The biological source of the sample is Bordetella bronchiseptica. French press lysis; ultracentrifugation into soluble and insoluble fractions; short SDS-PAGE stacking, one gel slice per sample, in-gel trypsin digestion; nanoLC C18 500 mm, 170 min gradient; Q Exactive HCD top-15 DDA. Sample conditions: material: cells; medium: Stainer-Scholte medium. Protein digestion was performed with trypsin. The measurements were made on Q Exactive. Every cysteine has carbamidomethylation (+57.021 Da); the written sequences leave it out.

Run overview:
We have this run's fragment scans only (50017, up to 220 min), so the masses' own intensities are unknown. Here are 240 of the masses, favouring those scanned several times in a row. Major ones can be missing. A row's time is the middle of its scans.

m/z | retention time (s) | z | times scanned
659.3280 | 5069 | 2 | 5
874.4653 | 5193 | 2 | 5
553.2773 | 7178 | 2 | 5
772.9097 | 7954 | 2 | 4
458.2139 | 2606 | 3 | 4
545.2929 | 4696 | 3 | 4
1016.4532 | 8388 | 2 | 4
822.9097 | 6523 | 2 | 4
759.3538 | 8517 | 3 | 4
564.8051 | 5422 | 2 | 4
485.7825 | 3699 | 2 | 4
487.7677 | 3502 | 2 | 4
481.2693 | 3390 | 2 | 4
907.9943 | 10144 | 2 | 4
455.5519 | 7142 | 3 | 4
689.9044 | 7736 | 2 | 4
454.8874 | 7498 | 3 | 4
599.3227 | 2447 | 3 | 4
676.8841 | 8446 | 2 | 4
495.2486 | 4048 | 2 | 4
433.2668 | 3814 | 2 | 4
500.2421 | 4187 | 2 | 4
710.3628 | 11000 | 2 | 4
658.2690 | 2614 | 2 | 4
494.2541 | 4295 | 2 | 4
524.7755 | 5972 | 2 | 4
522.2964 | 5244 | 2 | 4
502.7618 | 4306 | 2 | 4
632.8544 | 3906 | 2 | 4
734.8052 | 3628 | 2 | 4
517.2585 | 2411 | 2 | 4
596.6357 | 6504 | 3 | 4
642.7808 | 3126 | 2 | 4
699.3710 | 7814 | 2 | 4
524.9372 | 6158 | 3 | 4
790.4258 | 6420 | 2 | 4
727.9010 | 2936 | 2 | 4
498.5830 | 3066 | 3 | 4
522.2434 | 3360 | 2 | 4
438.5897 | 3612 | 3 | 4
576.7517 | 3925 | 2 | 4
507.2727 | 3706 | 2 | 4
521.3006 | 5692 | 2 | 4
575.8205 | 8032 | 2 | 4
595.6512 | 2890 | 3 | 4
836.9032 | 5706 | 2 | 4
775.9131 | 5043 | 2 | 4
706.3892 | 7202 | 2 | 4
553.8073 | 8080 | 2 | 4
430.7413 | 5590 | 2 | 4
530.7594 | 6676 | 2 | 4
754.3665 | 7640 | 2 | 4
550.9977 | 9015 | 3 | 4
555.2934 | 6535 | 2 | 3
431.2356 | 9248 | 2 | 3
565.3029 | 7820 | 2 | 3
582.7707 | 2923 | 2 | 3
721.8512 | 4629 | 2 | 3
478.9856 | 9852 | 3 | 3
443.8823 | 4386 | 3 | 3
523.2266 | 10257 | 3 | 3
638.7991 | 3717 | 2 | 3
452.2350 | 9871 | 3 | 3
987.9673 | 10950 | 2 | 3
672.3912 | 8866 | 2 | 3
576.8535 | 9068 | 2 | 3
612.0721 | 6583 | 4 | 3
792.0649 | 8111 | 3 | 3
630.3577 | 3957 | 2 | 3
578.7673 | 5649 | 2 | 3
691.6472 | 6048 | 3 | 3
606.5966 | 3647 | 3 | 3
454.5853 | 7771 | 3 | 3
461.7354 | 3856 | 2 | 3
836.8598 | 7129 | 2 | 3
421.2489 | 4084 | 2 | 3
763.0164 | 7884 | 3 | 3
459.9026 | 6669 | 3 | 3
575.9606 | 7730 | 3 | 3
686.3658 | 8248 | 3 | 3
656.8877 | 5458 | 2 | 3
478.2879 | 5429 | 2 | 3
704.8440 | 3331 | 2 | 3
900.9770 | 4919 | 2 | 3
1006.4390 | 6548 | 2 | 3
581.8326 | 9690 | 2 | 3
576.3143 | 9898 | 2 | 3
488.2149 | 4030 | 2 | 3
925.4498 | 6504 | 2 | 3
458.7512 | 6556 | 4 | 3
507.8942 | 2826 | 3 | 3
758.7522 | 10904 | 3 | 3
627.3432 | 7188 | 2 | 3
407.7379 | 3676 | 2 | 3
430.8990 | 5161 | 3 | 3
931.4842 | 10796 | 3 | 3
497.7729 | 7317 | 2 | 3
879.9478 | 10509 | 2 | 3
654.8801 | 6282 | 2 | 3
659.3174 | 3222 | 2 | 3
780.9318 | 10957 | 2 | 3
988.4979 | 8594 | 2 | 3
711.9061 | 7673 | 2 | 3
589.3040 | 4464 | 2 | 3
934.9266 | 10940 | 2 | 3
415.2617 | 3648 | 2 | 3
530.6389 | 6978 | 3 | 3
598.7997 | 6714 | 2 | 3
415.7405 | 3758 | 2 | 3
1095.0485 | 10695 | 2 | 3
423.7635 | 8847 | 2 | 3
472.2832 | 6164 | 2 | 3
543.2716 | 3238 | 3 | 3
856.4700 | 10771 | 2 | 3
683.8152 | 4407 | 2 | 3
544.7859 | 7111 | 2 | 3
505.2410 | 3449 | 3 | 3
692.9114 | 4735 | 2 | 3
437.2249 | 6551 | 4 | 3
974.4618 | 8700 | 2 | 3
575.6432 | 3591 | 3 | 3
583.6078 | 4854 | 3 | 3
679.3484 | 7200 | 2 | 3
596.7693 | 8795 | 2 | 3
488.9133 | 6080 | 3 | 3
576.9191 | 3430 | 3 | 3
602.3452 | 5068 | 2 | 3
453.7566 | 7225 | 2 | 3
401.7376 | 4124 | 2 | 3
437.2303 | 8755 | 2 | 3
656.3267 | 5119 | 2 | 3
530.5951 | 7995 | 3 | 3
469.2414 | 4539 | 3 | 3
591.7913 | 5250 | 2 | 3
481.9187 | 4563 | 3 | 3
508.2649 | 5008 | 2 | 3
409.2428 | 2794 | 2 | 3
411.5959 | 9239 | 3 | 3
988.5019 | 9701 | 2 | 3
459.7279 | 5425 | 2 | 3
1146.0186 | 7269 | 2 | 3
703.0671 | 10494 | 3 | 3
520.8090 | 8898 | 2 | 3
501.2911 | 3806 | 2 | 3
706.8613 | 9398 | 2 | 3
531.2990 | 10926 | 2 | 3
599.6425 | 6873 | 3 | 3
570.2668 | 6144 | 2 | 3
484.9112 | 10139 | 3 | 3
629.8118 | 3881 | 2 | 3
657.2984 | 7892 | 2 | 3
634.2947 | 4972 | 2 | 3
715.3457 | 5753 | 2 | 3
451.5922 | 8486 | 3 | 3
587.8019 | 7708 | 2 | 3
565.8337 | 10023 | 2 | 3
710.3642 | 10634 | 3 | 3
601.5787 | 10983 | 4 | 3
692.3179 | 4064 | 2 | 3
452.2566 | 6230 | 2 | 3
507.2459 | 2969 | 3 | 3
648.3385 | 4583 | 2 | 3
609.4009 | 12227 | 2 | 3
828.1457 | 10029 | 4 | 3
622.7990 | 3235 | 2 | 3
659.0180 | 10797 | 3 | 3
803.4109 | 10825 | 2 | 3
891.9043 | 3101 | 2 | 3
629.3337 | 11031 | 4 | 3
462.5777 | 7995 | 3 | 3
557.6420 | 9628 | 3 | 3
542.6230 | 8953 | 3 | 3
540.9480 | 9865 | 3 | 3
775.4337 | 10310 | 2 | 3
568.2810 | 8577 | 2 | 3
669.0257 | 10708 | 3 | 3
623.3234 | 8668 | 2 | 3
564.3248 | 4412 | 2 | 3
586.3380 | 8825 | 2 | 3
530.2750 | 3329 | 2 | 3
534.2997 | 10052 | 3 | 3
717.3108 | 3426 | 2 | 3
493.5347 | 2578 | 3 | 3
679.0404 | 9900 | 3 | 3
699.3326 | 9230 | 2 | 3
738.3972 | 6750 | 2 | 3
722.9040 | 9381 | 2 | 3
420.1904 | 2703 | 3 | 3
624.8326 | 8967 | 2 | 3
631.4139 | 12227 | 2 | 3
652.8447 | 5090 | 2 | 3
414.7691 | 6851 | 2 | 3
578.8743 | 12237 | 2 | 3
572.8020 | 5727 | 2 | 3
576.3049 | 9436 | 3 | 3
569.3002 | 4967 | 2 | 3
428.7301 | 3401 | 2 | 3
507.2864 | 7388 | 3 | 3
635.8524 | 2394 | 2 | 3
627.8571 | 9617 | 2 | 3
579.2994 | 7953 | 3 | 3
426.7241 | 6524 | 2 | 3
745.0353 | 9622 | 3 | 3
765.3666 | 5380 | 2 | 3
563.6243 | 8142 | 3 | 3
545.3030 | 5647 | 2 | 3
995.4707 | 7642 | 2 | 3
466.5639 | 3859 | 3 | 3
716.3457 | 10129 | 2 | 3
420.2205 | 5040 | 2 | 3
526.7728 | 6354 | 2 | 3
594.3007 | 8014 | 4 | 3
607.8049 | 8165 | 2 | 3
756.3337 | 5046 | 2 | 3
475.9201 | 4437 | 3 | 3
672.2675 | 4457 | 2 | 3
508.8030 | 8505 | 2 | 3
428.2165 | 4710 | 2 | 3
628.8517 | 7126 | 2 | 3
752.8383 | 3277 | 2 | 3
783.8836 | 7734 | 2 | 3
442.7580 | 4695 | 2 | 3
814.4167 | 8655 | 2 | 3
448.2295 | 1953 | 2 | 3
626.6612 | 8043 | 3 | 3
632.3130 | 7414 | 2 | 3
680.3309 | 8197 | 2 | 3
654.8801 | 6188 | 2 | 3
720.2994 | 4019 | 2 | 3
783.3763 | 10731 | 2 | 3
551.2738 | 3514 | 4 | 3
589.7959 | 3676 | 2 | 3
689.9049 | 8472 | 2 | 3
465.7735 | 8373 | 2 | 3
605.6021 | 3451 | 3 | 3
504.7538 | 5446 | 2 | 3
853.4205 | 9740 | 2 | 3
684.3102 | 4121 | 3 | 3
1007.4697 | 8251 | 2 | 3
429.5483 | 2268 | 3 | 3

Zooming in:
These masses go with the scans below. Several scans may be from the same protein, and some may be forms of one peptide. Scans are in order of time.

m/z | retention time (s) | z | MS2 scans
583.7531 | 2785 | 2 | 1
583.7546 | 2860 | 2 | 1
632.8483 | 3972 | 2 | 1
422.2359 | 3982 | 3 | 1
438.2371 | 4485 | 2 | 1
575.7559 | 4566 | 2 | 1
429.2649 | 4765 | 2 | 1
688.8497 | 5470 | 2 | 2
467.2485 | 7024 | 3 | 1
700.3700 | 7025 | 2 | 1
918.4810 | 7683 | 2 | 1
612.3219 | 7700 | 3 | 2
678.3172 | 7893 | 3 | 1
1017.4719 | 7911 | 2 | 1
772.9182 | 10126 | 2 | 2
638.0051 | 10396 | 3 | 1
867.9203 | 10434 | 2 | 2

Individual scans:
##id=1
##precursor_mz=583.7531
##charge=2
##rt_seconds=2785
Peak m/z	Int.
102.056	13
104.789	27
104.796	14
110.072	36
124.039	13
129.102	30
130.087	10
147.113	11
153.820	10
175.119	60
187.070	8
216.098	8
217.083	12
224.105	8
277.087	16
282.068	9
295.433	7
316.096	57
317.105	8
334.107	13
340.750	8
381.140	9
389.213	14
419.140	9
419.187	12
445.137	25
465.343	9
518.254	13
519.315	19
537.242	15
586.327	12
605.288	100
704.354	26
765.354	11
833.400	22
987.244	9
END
Fragment ions: [(175.119, "y(1)"), (389.213, "y(3)"), (518.254, "y(4)"), (605.288, "y(5)"), (704.354, "y(6)"), (833.400, "y(7)"), (187.070, "b(2)"), (334.107, "b(3)"), (316.096, "b(3)-H2O"), (445.137, "b(4)-H2O"), (102.056, "a(1)"), (217.083, "int. SE"), (277.087, "int. M[Oxidation]E")]
Best hit: EGM[Oxidation]EVSEVDR, secure, 99%

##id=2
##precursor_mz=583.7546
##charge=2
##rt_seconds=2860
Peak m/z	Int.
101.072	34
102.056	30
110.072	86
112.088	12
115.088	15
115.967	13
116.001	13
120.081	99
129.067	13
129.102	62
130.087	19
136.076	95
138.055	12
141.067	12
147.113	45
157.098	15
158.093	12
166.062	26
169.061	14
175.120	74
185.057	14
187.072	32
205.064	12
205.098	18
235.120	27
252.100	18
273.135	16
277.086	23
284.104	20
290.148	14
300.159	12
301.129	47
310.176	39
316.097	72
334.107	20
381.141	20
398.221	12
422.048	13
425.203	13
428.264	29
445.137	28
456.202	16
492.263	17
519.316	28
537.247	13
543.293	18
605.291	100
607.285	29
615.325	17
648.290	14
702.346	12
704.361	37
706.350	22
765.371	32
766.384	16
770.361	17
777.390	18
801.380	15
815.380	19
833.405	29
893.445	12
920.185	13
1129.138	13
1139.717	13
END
The same precursor as scan 1. The peaks in common include that scan's b(2), b(3), y(1), y(5), y(6) and y(7).
Fragment ions: [(175.120, "y(1)"), (290.148, "y(2)"), (605.291, "y(5)"), (704.361, "y(6)"), (833.405, "y(7)"), (187.072, "b(2)"), (334.107, "b(3)"), (158.093, "y(1)-NH3"), (169.061, "b(2)-H2O"), (316.097, "b(3)-H2O"), (445.137, "b(4)-H2O"), (102.056, "a(1)"), (112.088, "Imm-R-NH3")]
Best hit: EGM[Oxidation]EVSEVDR, secure, 99%

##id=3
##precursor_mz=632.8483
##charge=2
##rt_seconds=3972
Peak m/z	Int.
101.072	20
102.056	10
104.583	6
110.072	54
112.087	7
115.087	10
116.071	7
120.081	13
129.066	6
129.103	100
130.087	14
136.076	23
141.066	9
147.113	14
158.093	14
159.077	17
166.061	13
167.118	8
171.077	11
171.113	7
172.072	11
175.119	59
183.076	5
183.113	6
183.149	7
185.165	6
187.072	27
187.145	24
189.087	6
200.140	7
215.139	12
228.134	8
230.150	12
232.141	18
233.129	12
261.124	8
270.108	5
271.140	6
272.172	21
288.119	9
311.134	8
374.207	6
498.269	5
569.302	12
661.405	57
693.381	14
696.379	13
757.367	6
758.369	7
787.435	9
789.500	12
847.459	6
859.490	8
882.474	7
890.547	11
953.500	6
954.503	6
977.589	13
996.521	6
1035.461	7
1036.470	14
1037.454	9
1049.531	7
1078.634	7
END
Fragment ions: [(175.119, "y(1)"), (661.405, "y(5)"), (789.500, "y(6)"), (890.547, "y(7)"), (1078.634, "y(9)"), (187.072, "b(2)"), (288.119, "b(3)"), (158.093, "y(1)-NH3"), (270.108, "b(3)-H2O"), (159.077, "a(2)"), (374.207, "int. PYL"), (102.056, "Imm-E"), (112.087, "Imm-R-NH3"), (136.076, "Imm-Y")]
Best hit: GETSTKPYLIR, secure, 99%

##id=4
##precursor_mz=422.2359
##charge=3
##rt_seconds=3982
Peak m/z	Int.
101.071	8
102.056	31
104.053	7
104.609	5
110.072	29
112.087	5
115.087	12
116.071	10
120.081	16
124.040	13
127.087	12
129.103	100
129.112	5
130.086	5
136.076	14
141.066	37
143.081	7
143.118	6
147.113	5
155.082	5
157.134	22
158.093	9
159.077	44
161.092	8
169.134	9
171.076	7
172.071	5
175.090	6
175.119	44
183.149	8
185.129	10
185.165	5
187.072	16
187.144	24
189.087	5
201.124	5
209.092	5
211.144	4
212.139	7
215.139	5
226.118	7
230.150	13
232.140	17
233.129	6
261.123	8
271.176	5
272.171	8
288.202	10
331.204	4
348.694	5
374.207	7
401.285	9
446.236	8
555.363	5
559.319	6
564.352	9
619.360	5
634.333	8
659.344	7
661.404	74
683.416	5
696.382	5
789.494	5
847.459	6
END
The same neutral mass as scan 3, in a different charge state and at about the same time. Recurring here: that scan's b(2), y(1), y(5) and y(6).
Fragment ions: [(175.119, "y(1)"), (288.202, "y(2)"), (401.285, "y(3)"), (564.352, "y(4)"), (661.404, "y(5)"), (331.204, "y(5)++"), (789.494, "y(6)"), (187.072, "b(2)"), (158.093, "y(1)-NH3"), (271.176, "y(2)-NH3"), (159.077, "a(2)"), (374.207, "int. PYL"), (102.056, "Imm-E"), (112.087, "Imm-R-NH3"), (129.112, "Imm-R"), (136.076, "Imm-Y")]
Best hit: GETSTKPYLIR, secure, 99%

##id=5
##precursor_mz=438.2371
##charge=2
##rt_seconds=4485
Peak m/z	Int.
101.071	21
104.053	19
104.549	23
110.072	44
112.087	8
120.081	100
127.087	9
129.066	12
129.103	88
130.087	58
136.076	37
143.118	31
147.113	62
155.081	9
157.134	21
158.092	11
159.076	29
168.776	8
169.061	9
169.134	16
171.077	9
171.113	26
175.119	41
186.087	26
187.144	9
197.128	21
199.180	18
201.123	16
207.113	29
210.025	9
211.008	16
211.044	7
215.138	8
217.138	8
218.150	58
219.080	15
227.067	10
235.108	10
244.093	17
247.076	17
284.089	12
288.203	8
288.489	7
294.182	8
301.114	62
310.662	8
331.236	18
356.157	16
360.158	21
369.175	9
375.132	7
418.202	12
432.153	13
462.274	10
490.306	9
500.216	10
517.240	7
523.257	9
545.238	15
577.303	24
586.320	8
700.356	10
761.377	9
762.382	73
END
Fragment ions: [(147.113, "y(1)"), (218.150, "y(2)"), (331.236, "y(3)"), (462.274, "y(4)"), (577.303, "y(5)"), (762.382, "y(7)"), (171.113, "b(2)"), (545.238, "b(5)"), (129.103, "y(1)-H2O"), (130.087, "y(1)-NH3"), (201.123, "y(2)-NH3"), (143.118, "a(2)"), (517.240, "a(5)"), (301.114, "int. GQD"), (360.158, "int. DML"), (375.132, "int. QDM"), (432.153, "int. GQDM"), (101.071, "Imm-Q"), (104.053, "Imm-M")]
Best hit: IGQDMLAK, secure, 99%

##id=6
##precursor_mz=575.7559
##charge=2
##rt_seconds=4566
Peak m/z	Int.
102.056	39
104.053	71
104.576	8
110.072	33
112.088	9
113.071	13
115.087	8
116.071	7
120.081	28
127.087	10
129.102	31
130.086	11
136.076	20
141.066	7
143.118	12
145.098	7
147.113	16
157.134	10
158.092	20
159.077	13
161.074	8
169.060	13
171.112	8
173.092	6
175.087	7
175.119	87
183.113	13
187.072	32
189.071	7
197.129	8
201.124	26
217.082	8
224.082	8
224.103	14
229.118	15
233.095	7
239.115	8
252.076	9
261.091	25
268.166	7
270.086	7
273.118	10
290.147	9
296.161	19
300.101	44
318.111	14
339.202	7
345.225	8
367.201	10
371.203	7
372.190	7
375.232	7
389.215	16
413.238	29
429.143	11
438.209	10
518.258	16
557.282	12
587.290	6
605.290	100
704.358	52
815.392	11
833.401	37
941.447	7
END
Against scan 1, this peptide measures about 15.99 Da lighter. Shared peaks include scan 1's b(2), y(1), y(3), y(4), y(5), y(6) and y(7). Moved by the same mass: that scan's b(3) to 318.111.
Fragment ions: [(175.119, "y(1)"), (290.147, "y(2)"), (389.215, "y(3)"), (518.258, "y(4)"), (605.290, "y(5)"), (704.358, "y(6)"), (833.401, "y(7)"), (187.072, "b(2)"), (318.111, "b(3)"), (158.092, "y(1)-NH3"), (273.118, "y(2)-NH3"), (371.203, "y(3)-H2O"), (372.190, "y(3)-NH3"), (815.392, "y(7)-H2O"), (169.060, "b(2)-H2O"), (300.101, "b(3)-H2O"), (429.143, "b(4)-H2O"), (102.056, "a(1)"), (159.077, "a(2)"), (161.074, "int. GM-CO"), (189.071, "int. GM"), (201.124, "int. EV-CO"), (217.082, "int. SE"), (229.118, "int. EV"), (233.095, "int. ME-CO"), (261.091, "int. ME"), (104.053, "Imm-M"), (112.088, "Imm-R-NH3")]
Best hit: EGMEVSEVDR, secure, 99%

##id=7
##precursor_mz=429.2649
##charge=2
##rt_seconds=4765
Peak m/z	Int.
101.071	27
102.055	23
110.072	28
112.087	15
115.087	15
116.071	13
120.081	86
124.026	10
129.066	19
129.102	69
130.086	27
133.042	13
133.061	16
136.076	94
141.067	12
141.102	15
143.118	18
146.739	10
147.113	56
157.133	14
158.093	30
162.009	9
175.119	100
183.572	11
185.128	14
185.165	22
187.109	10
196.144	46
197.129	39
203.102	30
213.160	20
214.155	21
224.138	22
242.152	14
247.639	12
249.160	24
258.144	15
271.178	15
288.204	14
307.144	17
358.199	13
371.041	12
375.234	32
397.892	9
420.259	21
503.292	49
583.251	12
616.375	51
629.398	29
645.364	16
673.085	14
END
Fragment ions: [(175.119, "y(1)"), (288.204, "y(2)"), (375.234, "y(3)"), (503.292, "y(4)"), (616.375, "y(5)"), (242.152, "b(2)"), (158.093, "y(1)-NH3"), (271.178, "y(2)-NH3"), (224.138, "b(2)-H2O"), (101.071, "a(1)"), (214.155, "a(2)"), (420.259, "precursor-H2O++"), (112.087, "Imm-R-NH3")]
Best hit: QLIQSIR, secure, 99%

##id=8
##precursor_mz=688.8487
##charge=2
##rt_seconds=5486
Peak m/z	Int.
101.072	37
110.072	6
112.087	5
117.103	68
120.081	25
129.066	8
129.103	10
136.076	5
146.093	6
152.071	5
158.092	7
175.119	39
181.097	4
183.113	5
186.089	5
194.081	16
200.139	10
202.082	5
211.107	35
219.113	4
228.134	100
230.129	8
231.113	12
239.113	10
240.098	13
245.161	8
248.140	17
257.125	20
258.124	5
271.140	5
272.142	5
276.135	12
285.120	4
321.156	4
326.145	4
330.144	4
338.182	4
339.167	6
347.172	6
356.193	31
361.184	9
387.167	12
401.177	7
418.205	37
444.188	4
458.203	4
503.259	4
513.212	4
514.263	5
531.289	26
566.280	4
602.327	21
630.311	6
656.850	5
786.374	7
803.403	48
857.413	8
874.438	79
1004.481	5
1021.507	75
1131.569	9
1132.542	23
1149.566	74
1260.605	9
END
Fragment ions: [(175.119, "y(1)"), (361.184, "y(3)"), (418.205, "y(4)"), (531.289, "y(5)"), (602.327, "y(6)"), (803.403, "y(8)"), (874.438, "y(9)"), (1021.507, "y(10)"), (1149.566, "y(11)"), (228.134, "b(2)"), (356.193, "b(3)"), (503.259, "b(4)"), (158.092, "y(1)-NH3"), (401.177, "y(4)-NH3"), (514.263, "y(5)-NH3"), (786.374, "y(8)-NH3"), (857.413, "y(9)-NH3"), (1004.481, "y(10)-NH3"), (1132.542, "y(11)-NH3"), (566.280, "y(11)-H2O++"), (1260.605, "y(12)-NH3"), (630.311, "y(12)-H2O++"), (211.107, "b(2)-NH3"), (338.182, "b(3)-H2O"), (339.167, "b(3)-NH3"), (200.139, "a(2)"), (186.089, "int. AN"), (202.082, "int. NS"), (219.113, "int. FA"), (248.140, "int. QF-CO"), (257.125, "int. QQ"), (276.135, "int. QF"), (347.172, "int. QFA"), (101.072, "Imm-Q"), (112.087, "Imm-R-NH3"), (120.081, "Imm-F")]
Best hit: VQQFANSALGGER, secure, 99%

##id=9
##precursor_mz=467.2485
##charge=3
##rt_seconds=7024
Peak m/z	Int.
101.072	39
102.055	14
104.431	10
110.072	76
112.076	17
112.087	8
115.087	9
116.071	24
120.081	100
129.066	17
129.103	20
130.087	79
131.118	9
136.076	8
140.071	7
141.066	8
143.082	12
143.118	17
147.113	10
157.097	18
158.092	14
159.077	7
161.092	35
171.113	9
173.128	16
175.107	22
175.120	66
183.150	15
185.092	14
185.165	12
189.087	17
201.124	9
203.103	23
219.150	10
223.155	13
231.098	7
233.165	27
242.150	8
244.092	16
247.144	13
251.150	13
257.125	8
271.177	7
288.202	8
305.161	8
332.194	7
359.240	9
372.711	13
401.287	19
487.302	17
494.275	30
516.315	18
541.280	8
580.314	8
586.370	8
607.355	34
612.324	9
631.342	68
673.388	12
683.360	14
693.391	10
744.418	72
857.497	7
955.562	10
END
Fragment ions: [(175.120, "y(1)"), (494.275, "y(4)"), (607.355, "y(5)"), (744.418, "y(6)"), (372.711, "y(6)++"), (857.497, "y(7)"), (203.103, "b(2)"), (158.092, "y(1)-NH3"), (305.161, "y(2)-NH3"), (185.092, "b(2)-H2O"), (175.107, "a(2)"), (102.055, "Imm-E"), (110.072, "Imm-H"), (112.087, "Imm-R-NH3"), (120.081, "Imm-F")]
Best hit: TTENPIHITAFR, secure, 99%

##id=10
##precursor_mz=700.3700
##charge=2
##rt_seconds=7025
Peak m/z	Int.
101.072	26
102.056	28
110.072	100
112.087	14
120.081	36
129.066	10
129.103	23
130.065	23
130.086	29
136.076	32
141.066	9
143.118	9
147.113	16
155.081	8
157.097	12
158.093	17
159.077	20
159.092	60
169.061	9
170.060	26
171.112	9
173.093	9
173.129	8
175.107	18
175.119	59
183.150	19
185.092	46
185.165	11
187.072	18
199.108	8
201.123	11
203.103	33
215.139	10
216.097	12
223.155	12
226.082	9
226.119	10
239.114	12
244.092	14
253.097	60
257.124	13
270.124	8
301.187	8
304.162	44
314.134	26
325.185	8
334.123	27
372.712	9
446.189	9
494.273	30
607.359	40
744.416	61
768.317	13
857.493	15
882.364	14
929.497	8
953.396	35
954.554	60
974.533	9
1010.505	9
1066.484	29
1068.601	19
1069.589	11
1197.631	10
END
The same neutral mass as scan 9, at another charge and at about the same time. Shared peaks include scan 9's b(2), y(1), y(4), y(5), y(6), y(6)++ and y(7).
Fragment ions: [(175.119, "y(1)"), (494.273, "y(4)"), (607.359, "y(5)"), (744.416, "y(6)"), (372.712, "y(6)++"), (857.493, "y(7)"), (954.554, "y(8)"), (1068.601, "y(9)"), (1197.631, "y(10)"), (203.103, "b(2)"), (446.189, "b(4)"), (158.093, "y(1)-NH3"), (185.092, "b(2)-H2O"), (314.134, "b(3)-H2O"), (175.107, "a(2)"), (155.081, "int. TA-H2O"), (173.093, "int. TA"), (215.139, "int. IT"), (216.097, "int. EN-CO"), (226.082, "int. EN-H2O"), (244.092, "int. EN"), (325.185, "int. NPI"), (102.056, "Imm-E"), (110.072, "Imm-H"), (112.087, "Imm-R-NH3"), (120.081, "Imm-F")]
Best hit: TTENPIHITAFR, secure, 99%

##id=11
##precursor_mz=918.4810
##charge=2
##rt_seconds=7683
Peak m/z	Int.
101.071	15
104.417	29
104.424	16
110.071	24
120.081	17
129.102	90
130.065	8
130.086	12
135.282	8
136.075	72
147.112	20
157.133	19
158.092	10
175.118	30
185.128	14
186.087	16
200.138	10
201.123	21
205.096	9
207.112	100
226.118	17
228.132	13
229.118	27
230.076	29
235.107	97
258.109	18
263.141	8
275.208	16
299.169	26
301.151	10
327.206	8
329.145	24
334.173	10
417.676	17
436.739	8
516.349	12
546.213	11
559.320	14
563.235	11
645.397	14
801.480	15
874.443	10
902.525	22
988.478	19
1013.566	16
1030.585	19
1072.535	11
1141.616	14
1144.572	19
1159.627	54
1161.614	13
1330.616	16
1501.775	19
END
Fragment ions: [(147.112, "y(1)"), (275.208, "y(2)"), (516.349, "y(4)"), (645.397, "y(5)"), (801.480, "y(7)"), (902.525, "y(8)"), (1030.585, "y(9)"), (1159.627, "y(10)"), (1501.775, "y(13)"), (235.107, "b(2)"), (334.173, "b(3)"), (129.102, "y(1)-H2O"), (130.086, "y(1)-NH3"), (1013.566, "y(9)-NH3"), (1141.616, "y(10)-H2O"), (546.213, "b(5)-NH3"), (207.112, "a(2)"), (200.138, "int. NI-CO"), (201.123, "int. VE-CO"), (228.132, "int. NI"), (229.118, "int. VE"), (230.076, "int. DN"), (258.109, "int. EQ"), (263.141, "int. YV"), (329.145, "int. VDN"), (101.071, "Imm-Q"), (136.075, "Imm-Y")]
Best hit: AYVDNIEQTGVEQLKK isolated at M+1, secure, 99%

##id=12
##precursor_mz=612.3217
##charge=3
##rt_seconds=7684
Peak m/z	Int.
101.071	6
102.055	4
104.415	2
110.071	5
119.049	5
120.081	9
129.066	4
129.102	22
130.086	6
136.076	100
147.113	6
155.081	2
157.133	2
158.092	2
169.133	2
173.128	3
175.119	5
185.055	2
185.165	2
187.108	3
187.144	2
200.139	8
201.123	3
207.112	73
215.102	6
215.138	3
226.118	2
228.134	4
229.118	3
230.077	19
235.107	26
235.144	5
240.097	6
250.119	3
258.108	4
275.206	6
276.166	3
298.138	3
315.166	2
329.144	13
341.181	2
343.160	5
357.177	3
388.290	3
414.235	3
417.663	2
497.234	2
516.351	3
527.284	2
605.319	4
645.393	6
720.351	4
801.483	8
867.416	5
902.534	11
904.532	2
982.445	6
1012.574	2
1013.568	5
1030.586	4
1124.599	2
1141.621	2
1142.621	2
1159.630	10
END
Fragment ions: [(147.113, "y(1)"), (275.206, "y(2)"), (388.290, "y(3)"), (516.351, "y(4)"), (645.393, "y(5)"), (801.483, "y(7)"), (902.534, "y(8)"), (1030.586, "y(9)"), (1159.630, "y(10)"), (235.107, "b(2)"), (129.102, "y(1)-H2O"), (130.086, "y(1)-NH3"), (1012.574, "y(9)-H2O"), (1013.568, "y(9)-NH3"), (1141.621, "y(10)-H2O"), (207.112, "a(2)"), (187.108, "int. VD-CO"), (200.139, "int. NI-CO"), (201.123, "int. VE-CO"), (215.102, "int. VD"), (228.134, "int. NI"), (229.118, "int. VE"), (230.077, "int. DN"), (240.097, "int. EQ-H2O"), (258.108, "int. EQ"), (329.144, "int. VDN"), (343.160, "int. DNI"), (357.177, "int. NIE"), (101.071, "Imm-Q"), (102.055, "Imm-E"), (136.076, "Imm-Y"), (1142.621, "y(10)-H2O 13C")]
Best hit: AYVDNIEQTGVEQLKK, secure, 99%

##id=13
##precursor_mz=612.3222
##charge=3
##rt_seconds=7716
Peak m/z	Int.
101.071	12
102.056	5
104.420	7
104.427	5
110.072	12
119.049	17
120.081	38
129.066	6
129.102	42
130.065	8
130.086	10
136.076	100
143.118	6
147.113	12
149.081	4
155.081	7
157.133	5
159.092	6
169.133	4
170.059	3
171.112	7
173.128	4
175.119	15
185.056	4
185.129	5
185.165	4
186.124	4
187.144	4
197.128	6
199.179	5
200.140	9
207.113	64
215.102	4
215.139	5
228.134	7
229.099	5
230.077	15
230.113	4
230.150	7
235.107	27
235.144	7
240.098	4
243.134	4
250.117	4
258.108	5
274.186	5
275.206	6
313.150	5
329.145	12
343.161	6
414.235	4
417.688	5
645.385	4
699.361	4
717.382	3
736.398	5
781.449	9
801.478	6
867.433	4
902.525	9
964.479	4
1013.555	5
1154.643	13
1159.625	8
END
Same precursor as scan 12. The peaks in common include that scan's b(2), y(1), y(2), y(5), y(7), y(8) and y(10).
Fragment ions: [(147.113, "y(1)"), (275.206, "y(2)"), (645.385, "y(5)"), (801.478, "y(7)"), (902.525, "y(8)"), (1159.625, "y(10)"), (235.107, "b(2)"), (129.102, "y(1)-H2O"), (130.086, "y(1)-NH3"), (1013.555, "y(9)-NH3"), (207.113, "a(2)"), (329.145, "int. VDN"), (343.161, "int. DNI"), (101.071, "Imm-Q"), (102.056, "Imm-E"), (136.076, "Imm-Y")]
Best hit: AYVDNIEQTGVEQLKK, probable, 90%

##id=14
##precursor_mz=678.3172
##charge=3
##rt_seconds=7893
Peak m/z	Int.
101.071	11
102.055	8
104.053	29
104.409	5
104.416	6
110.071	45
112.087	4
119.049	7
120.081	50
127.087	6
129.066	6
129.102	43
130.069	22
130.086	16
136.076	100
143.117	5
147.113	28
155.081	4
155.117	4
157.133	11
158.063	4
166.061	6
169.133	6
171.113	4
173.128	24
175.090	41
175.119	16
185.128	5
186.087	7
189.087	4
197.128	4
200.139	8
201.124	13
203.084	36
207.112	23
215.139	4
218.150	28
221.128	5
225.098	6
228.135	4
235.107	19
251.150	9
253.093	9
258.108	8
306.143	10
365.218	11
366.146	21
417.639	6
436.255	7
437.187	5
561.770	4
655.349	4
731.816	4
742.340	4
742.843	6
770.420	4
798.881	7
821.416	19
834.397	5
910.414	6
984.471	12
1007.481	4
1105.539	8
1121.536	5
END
Fragment ions: [(147.113, "y(1)"), (218.150, "y(2)"), (365.218, "y(3)"), (436.255, "y(4)"), (821.416, "y(9)"), (984.471, "y(10)"), (1121.536, "y(11)"), (742.340, "y(15)++"), (798.881, "y(16)++"), (834.397, "y(17)++"), (203.084, "b(2)"), (366.146, "b(3)"), (437.187, "b(4)"), (129.102, "y(1)-H2O"), (130.086, "y(1)-NH3"), (200.139, "y(2)-H2O"), (201.124, "y(2)-NH3"), (175.090, "a(2)"), (101.071, "int. GA-CO"), (129.066, "int. GA"), (157.133, "int. AL-CO"), (185.128, "int. AL"), (186.087, "int. GAG"), (189.087, "int. ST"), (207.112, "int. AY-CO"), (225.098, "int. SH"), (235.107, "int. AY"), (258.108, "int. GAE"), (306.143, "int. AYA"), (102.055, "Imm-E"), (104.053, "Imm-M"), (110.071, "Imm-H"), (120.081, "Imm-F"), (136.076, "Imm-Y"), (742.843, "y(15)++ 13C")]
Best hit: MAYALSTSSHYGAGAEAFAK, secure, 99%

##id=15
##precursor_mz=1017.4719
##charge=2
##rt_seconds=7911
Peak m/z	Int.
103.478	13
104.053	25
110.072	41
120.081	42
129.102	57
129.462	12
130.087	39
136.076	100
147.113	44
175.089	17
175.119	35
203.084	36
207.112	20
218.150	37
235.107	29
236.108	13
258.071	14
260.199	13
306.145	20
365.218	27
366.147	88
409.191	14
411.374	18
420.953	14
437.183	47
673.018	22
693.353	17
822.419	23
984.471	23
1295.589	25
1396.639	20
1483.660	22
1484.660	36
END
Fragment ions: [(147.113, "y(1)"), (218.150, "y(2)"), (365.218, "y(3)"), (693.353, "y(7)"), (984.471, "y(10)"), (1295.589, "y(13)"), (1396.639, "y(14)"), (1483.660, "y(15)"), (203.084, "b(2)"), (366.147, "b(3)"), (437.183, "b(4)"), (129.102, "y(1)-H2O"), (130.087, "y(1)-NH3"), (175.089, "a(2)"), (409.191, "a(4)"), (207.112, "int. AY-CO"), (235.107, "int. AY"), (306.145, "int. AYA"), (104.053, "Imm-M"), (110.072, "Imm-H"), (120.081, "Imm-F"), (136.076, "Imm-Y"), (1484.660, "y(15) 13C")]
Best hit: MAYALSTSSHYGAGAEAFAK isolated at M+1, secure, 99%

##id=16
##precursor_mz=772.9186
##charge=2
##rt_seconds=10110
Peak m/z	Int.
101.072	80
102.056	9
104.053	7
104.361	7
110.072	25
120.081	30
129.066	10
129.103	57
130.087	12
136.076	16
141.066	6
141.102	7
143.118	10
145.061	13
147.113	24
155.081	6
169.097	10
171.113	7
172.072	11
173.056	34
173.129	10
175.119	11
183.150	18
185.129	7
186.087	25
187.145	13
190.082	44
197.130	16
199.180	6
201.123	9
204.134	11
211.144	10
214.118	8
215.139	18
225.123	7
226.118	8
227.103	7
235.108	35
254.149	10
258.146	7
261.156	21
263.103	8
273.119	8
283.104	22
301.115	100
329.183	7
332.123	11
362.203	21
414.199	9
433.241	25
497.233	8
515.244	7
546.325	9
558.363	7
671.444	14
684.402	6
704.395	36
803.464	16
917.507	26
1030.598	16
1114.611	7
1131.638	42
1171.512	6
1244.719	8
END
Fragment ions: [(147.113, "y(1)"), (261.156, "y(2)"), (362.203, "y(3)"), (433.241, "y(4)"), (546.325, "y(5)"), (704.395, "y(7)"), (803.464, "y(8)"), (917.507, "y(9)"), (1030.598, "y(10)"), (1131.638, "y(11)"), (1244.719, "y(12)"), (173.056, "b(2)"), (301.115, "b(3)"), (414.199, "b(4)"), (515.244, "b(5)"), (129.103, "y(1)-H2O"), (130.087, "y(1)-NH3"), (1114.611, "y(11)-NH3"), (283.104, "b(3)-H2O"), (497.233, "b(5)-H2O"), (145.061, "a(2)"), (273.119, "a(3)"), (185.129, "int. LA"), (186.087, "int. GQ"), (187.145, "int. IT-CO"), (197.130, "int. IT-H2O"), (214.118, "int. NV"), (215.139, "int. IT"), (258.146, "int. VGT"), (329.183, "int. TLN"), (101.072, "Imm-Q")]
Best hit: DGQITLNVGTLATNK, secure, 99%

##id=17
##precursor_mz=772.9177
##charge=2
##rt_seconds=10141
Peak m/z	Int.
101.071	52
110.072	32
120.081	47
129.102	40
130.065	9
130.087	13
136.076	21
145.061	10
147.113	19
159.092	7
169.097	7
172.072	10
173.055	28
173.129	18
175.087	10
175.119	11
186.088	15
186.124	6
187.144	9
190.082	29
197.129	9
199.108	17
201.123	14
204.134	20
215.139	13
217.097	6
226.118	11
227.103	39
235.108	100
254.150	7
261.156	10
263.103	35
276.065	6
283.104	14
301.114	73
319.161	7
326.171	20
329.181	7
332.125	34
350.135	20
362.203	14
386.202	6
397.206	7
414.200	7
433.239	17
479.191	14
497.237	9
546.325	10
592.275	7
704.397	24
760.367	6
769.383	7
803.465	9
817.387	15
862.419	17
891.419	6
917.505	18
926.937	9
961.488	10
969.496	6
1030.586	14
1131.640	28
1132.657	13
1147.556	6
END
The same precursor as scan 16. Shared peaks include that scan's y(3), y(4), y(5), y(7), y(8), y(9), y(10) and y(11).
Fragment ions: [(147.113, "y(1)"), (261.156, "y(2)"), (362.203, "y(3)"), (433.239, "y(4)"), (546.325, "y(5)"), (704.397, "y(7)"), (803.465, "y(8)"), (917.505, "y(9)"), (1030.586, "y(10)"), (1131.640, "y(11)"), (173.055, "b(2)"), (301.114, "b(3)"), (414.200, "b(4)"), (129.102, "y(1)-H2O"), (130.087, "y(1)-NH3"), (283.104, "b(3)-H2O"), (497.237, "b(5)-H2O"), (145.061, "a(2)"), (386.202, "a(4)"), (329.181, "int. TLN"), (101.071, "Imm-Q")]
Best hit: DGQITLNVGTLATNK, secure, 99%
Likely interfering peptide: DFSLASELRPDEHGPALCDGK [z=3] - y(2) 204.134, b(2) 263.103, y(3) 319.161, b(3) 350.135, y(4) 479.191, y(5) 592.275, y(7) 760.367, y(8) 817.387

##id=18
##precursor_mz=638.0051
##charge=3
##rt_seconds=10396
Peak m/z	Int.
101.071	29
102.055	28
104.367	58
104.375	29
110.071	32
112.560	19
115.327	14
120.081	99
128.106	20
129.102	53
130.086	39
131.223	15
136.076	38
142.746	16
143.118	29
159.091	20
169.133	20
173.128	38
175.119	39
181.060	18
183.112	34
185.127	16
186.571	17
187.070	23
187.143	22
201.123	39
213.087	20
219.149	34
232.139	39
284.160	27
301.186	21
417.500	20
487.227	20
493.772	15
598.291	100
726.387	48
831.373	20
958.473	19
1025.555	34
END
Fragment ions: none made
Best hit: unknown

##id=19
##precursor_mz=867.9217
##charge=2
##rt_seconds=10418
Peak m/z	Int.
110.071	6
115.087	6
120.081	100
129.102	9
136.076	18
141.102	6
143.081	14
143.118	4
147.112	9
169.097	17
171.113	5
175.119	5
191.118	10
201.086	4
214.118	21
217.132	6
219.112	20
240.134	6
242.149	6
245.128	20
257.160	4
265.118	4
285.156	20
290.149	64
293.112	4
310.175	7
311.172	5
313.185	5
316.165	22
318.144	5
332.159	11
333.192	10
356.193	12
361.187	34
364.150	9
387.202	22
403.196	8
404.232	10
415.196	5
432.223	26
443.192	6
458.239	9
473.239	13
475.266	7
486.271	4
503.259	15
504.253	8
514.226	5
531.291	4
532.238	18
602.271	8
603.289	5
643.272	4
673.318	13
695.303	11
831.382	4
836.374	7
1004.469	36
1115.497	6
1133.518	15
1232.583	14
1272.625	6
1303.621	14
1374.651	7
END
Fragment ions: [(147.112, "y(1)"), (310.175, "y(2)"), (473.239, "y(3)"), (673.318, "y(5)"), (836.374, "y(6)"), (1004.469, "y(8)"), (1133.518, "y(9)"), (1232.583, "y(10)"), (1303.621, "y(11)"), (1374.651, "y(12)"), (143.081, "b(2)"), (290.149, "b(3)"), (361.187, "b(4)"), (432.223, "b(5)"), (503.259, "b(6)"), (129.102, "y(1)-H2O"), (1115.497, "y(9)-H2O"), (115.087, "a(2)"), (333.192, "a(4)"), (475.266, "a(6)"), (141.102, "int. PA-CO"), (143.118, "int. AV-CO"), (169.097, "int. PA"), (171.113, "int. AV"), (191.118, "int. AF-CO"), (201.086, "int. AE"), (214.118, "int. AAA"), (219.112, "int. AF"), (242.149, "int. AAV"), (265.118, "int. EY-CO"), (293.112, "int. EY"), (313.185, "int. AAAV"), (332.159, "int. PAY"), (364.150, "int. YAE"), (403.196, "int. PAYA"), (532.238, "int. PAYAE"), (695.303, "int. PAYAEY"), (120.081, "Imm-F"), (136.076, "Imm-Y")]
Best hit: AAFAAAVEPAYAEYYK, secure, 99%

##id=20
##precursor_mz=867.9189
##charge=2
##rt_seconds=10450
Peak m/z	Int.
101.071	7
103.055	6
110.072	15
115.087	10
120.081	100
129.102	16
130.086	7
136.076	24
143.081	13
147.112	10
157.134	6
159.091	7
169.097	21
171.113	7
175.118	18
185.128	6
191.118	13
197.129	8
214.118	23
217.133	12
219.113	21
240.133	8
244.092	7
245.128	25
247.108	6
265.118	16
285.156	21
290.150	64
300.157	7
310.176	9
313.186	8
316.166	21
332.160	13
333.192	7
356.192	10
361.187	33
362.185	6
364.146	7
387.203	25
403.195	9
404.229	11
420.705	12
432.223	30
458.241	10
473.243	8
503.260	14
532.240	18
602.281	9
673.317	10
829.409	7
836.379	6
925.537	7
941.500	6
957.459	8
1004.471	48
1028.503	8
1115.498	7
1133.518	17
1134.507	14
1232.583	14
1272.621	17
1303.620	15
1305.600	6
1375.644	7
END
Same precursor as scan 19. The peaks in common include that scan's y(2), y(3), y(5), y(6), y(8), y(9), y(10) and y(11).
Fragment ions: [(147.112, "y(1)"), (310.176, "y(2)"), (473.243, "y(3)"), (602.281, "y(4)"), (673.317, "y(5)"), (836.379, "y(6)"), (1004.471, "y(8)"), (1133.518, "y(9)"), (1232.583, "y(10)"), (1303.620, "y(11)"), (143.081, "b(2)"), (290.150, "b(3)"), (361.187, "b(4)"), (432.223, "b(5)"), (503.260, "b(6)"), (129.102, "y(1)-H2O"), (130.086, "y(1)-NH3"), (1115.498, "y(9)-H2O"), (115.087, "a(2)"), (333.192, "a(4)"), (404.229, "a(5)"), (169.097, "int. PA"), (171.113, "int. AV"), (191.118, "int. AF-CO"), (214.118, "int. AAA"), (219.113, "int. AF"), (300.157, "int. AVE"), (313.186, "int. AAAV"), (332.160, "int. PAY"), (403.195, "int. PAYA"), (532.240, "int. PAYAE"), (120.081, "Imm-F"), (136.076, "Imm-Y")]
Best hit: AAFAAAVEPAYAEYYK, secure, 99%

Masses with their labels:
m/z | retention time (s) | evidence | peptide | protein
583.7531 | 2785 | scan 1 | EGM[Oxidation]EVSEVDR | Periplasmic substrate-binding transport protein (A0A0H3LPK2)
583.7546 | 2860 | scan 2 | EGM[Oxidation]EVSEVDR | Periplasmic substrate-binding transport protein (A0A0H3LPK2)
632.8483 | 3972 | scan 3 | GETSTKPYLIR | sspB
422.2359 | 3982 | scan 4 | GETSTKPYLIR | sspB
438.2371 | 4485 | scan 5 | IGQDMLAK | Periplasmic substrate-binding transport protein (A0A0H3LPK2)
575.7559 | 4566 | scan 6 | EGMEVSEVDR | Periplasmic substrate-binding transport protein (A0A0H3LPK2)
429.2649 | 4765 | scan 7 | QLIQSIR | Periplasmic substrate-binding transport protein (A0A0H3LPK2)
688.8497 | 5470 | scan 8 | VQQFANSALGGER | Periplasmic substrate-binding transport protein (A0A0H3LPK2)
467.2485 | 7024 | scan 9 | TTENPIHITAFR | Periplasmic substrate-binding transport protein (A0A0H3LPK2)
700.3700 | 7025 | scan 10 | TTENPIHITAFR | Periplasmic substrate-binding transport protein (A0A0H3LPK2)
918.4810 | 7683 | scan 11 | AYVDNIEQTGVEQLKK isolated at M+1 | Periplasmic substrate-binding transport protein (A0A0H3LPK2)
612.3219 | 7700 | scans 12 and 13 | AYVDNIEQTGVEQLKK | Periplasmic substrate-binding transport protein (A0A0H3LPK2)
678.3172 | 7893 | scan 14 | MAYALSTSSHYGAGAEAFAK | Periplasmic substrate-binding transport protein (A0A0H3LPK2)
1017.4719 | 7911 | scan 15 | MAYALSTSSHYGAGAEAFAK isolated at M+1 | Periplasmic substrate-binding transport protein (A0A0H3LPK2)
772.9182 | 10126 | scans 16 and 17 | DGQITLNVGTLATNK | sspB
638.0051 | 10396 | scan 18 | unknown | -
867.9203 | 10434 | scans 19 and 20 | AAFAAAVEPAYAEYYK | Periplasmic substrate-binding transport protein (A0A0H3LPK2)

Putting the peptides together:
- Scans 1, 2, 5, 6, 7, 8, 9, 10, 11, 12, 13, 14, 15, 19 and 20: 8 peptides of Periplasmic substrate-binding transport protein (BB3421, A0A0H3LPK2). These scans cover residues 30-49, 61-73, 124-131, 170-181, 269-310 and 315-321 of its 324 residues.
- Scans 3, 4, 16 and 17: 2 peptides of Stringent starvation protein B (sspB, A0ABR4RLW1). These scans cover residues 2-12 and 44-58 of its 149 residues.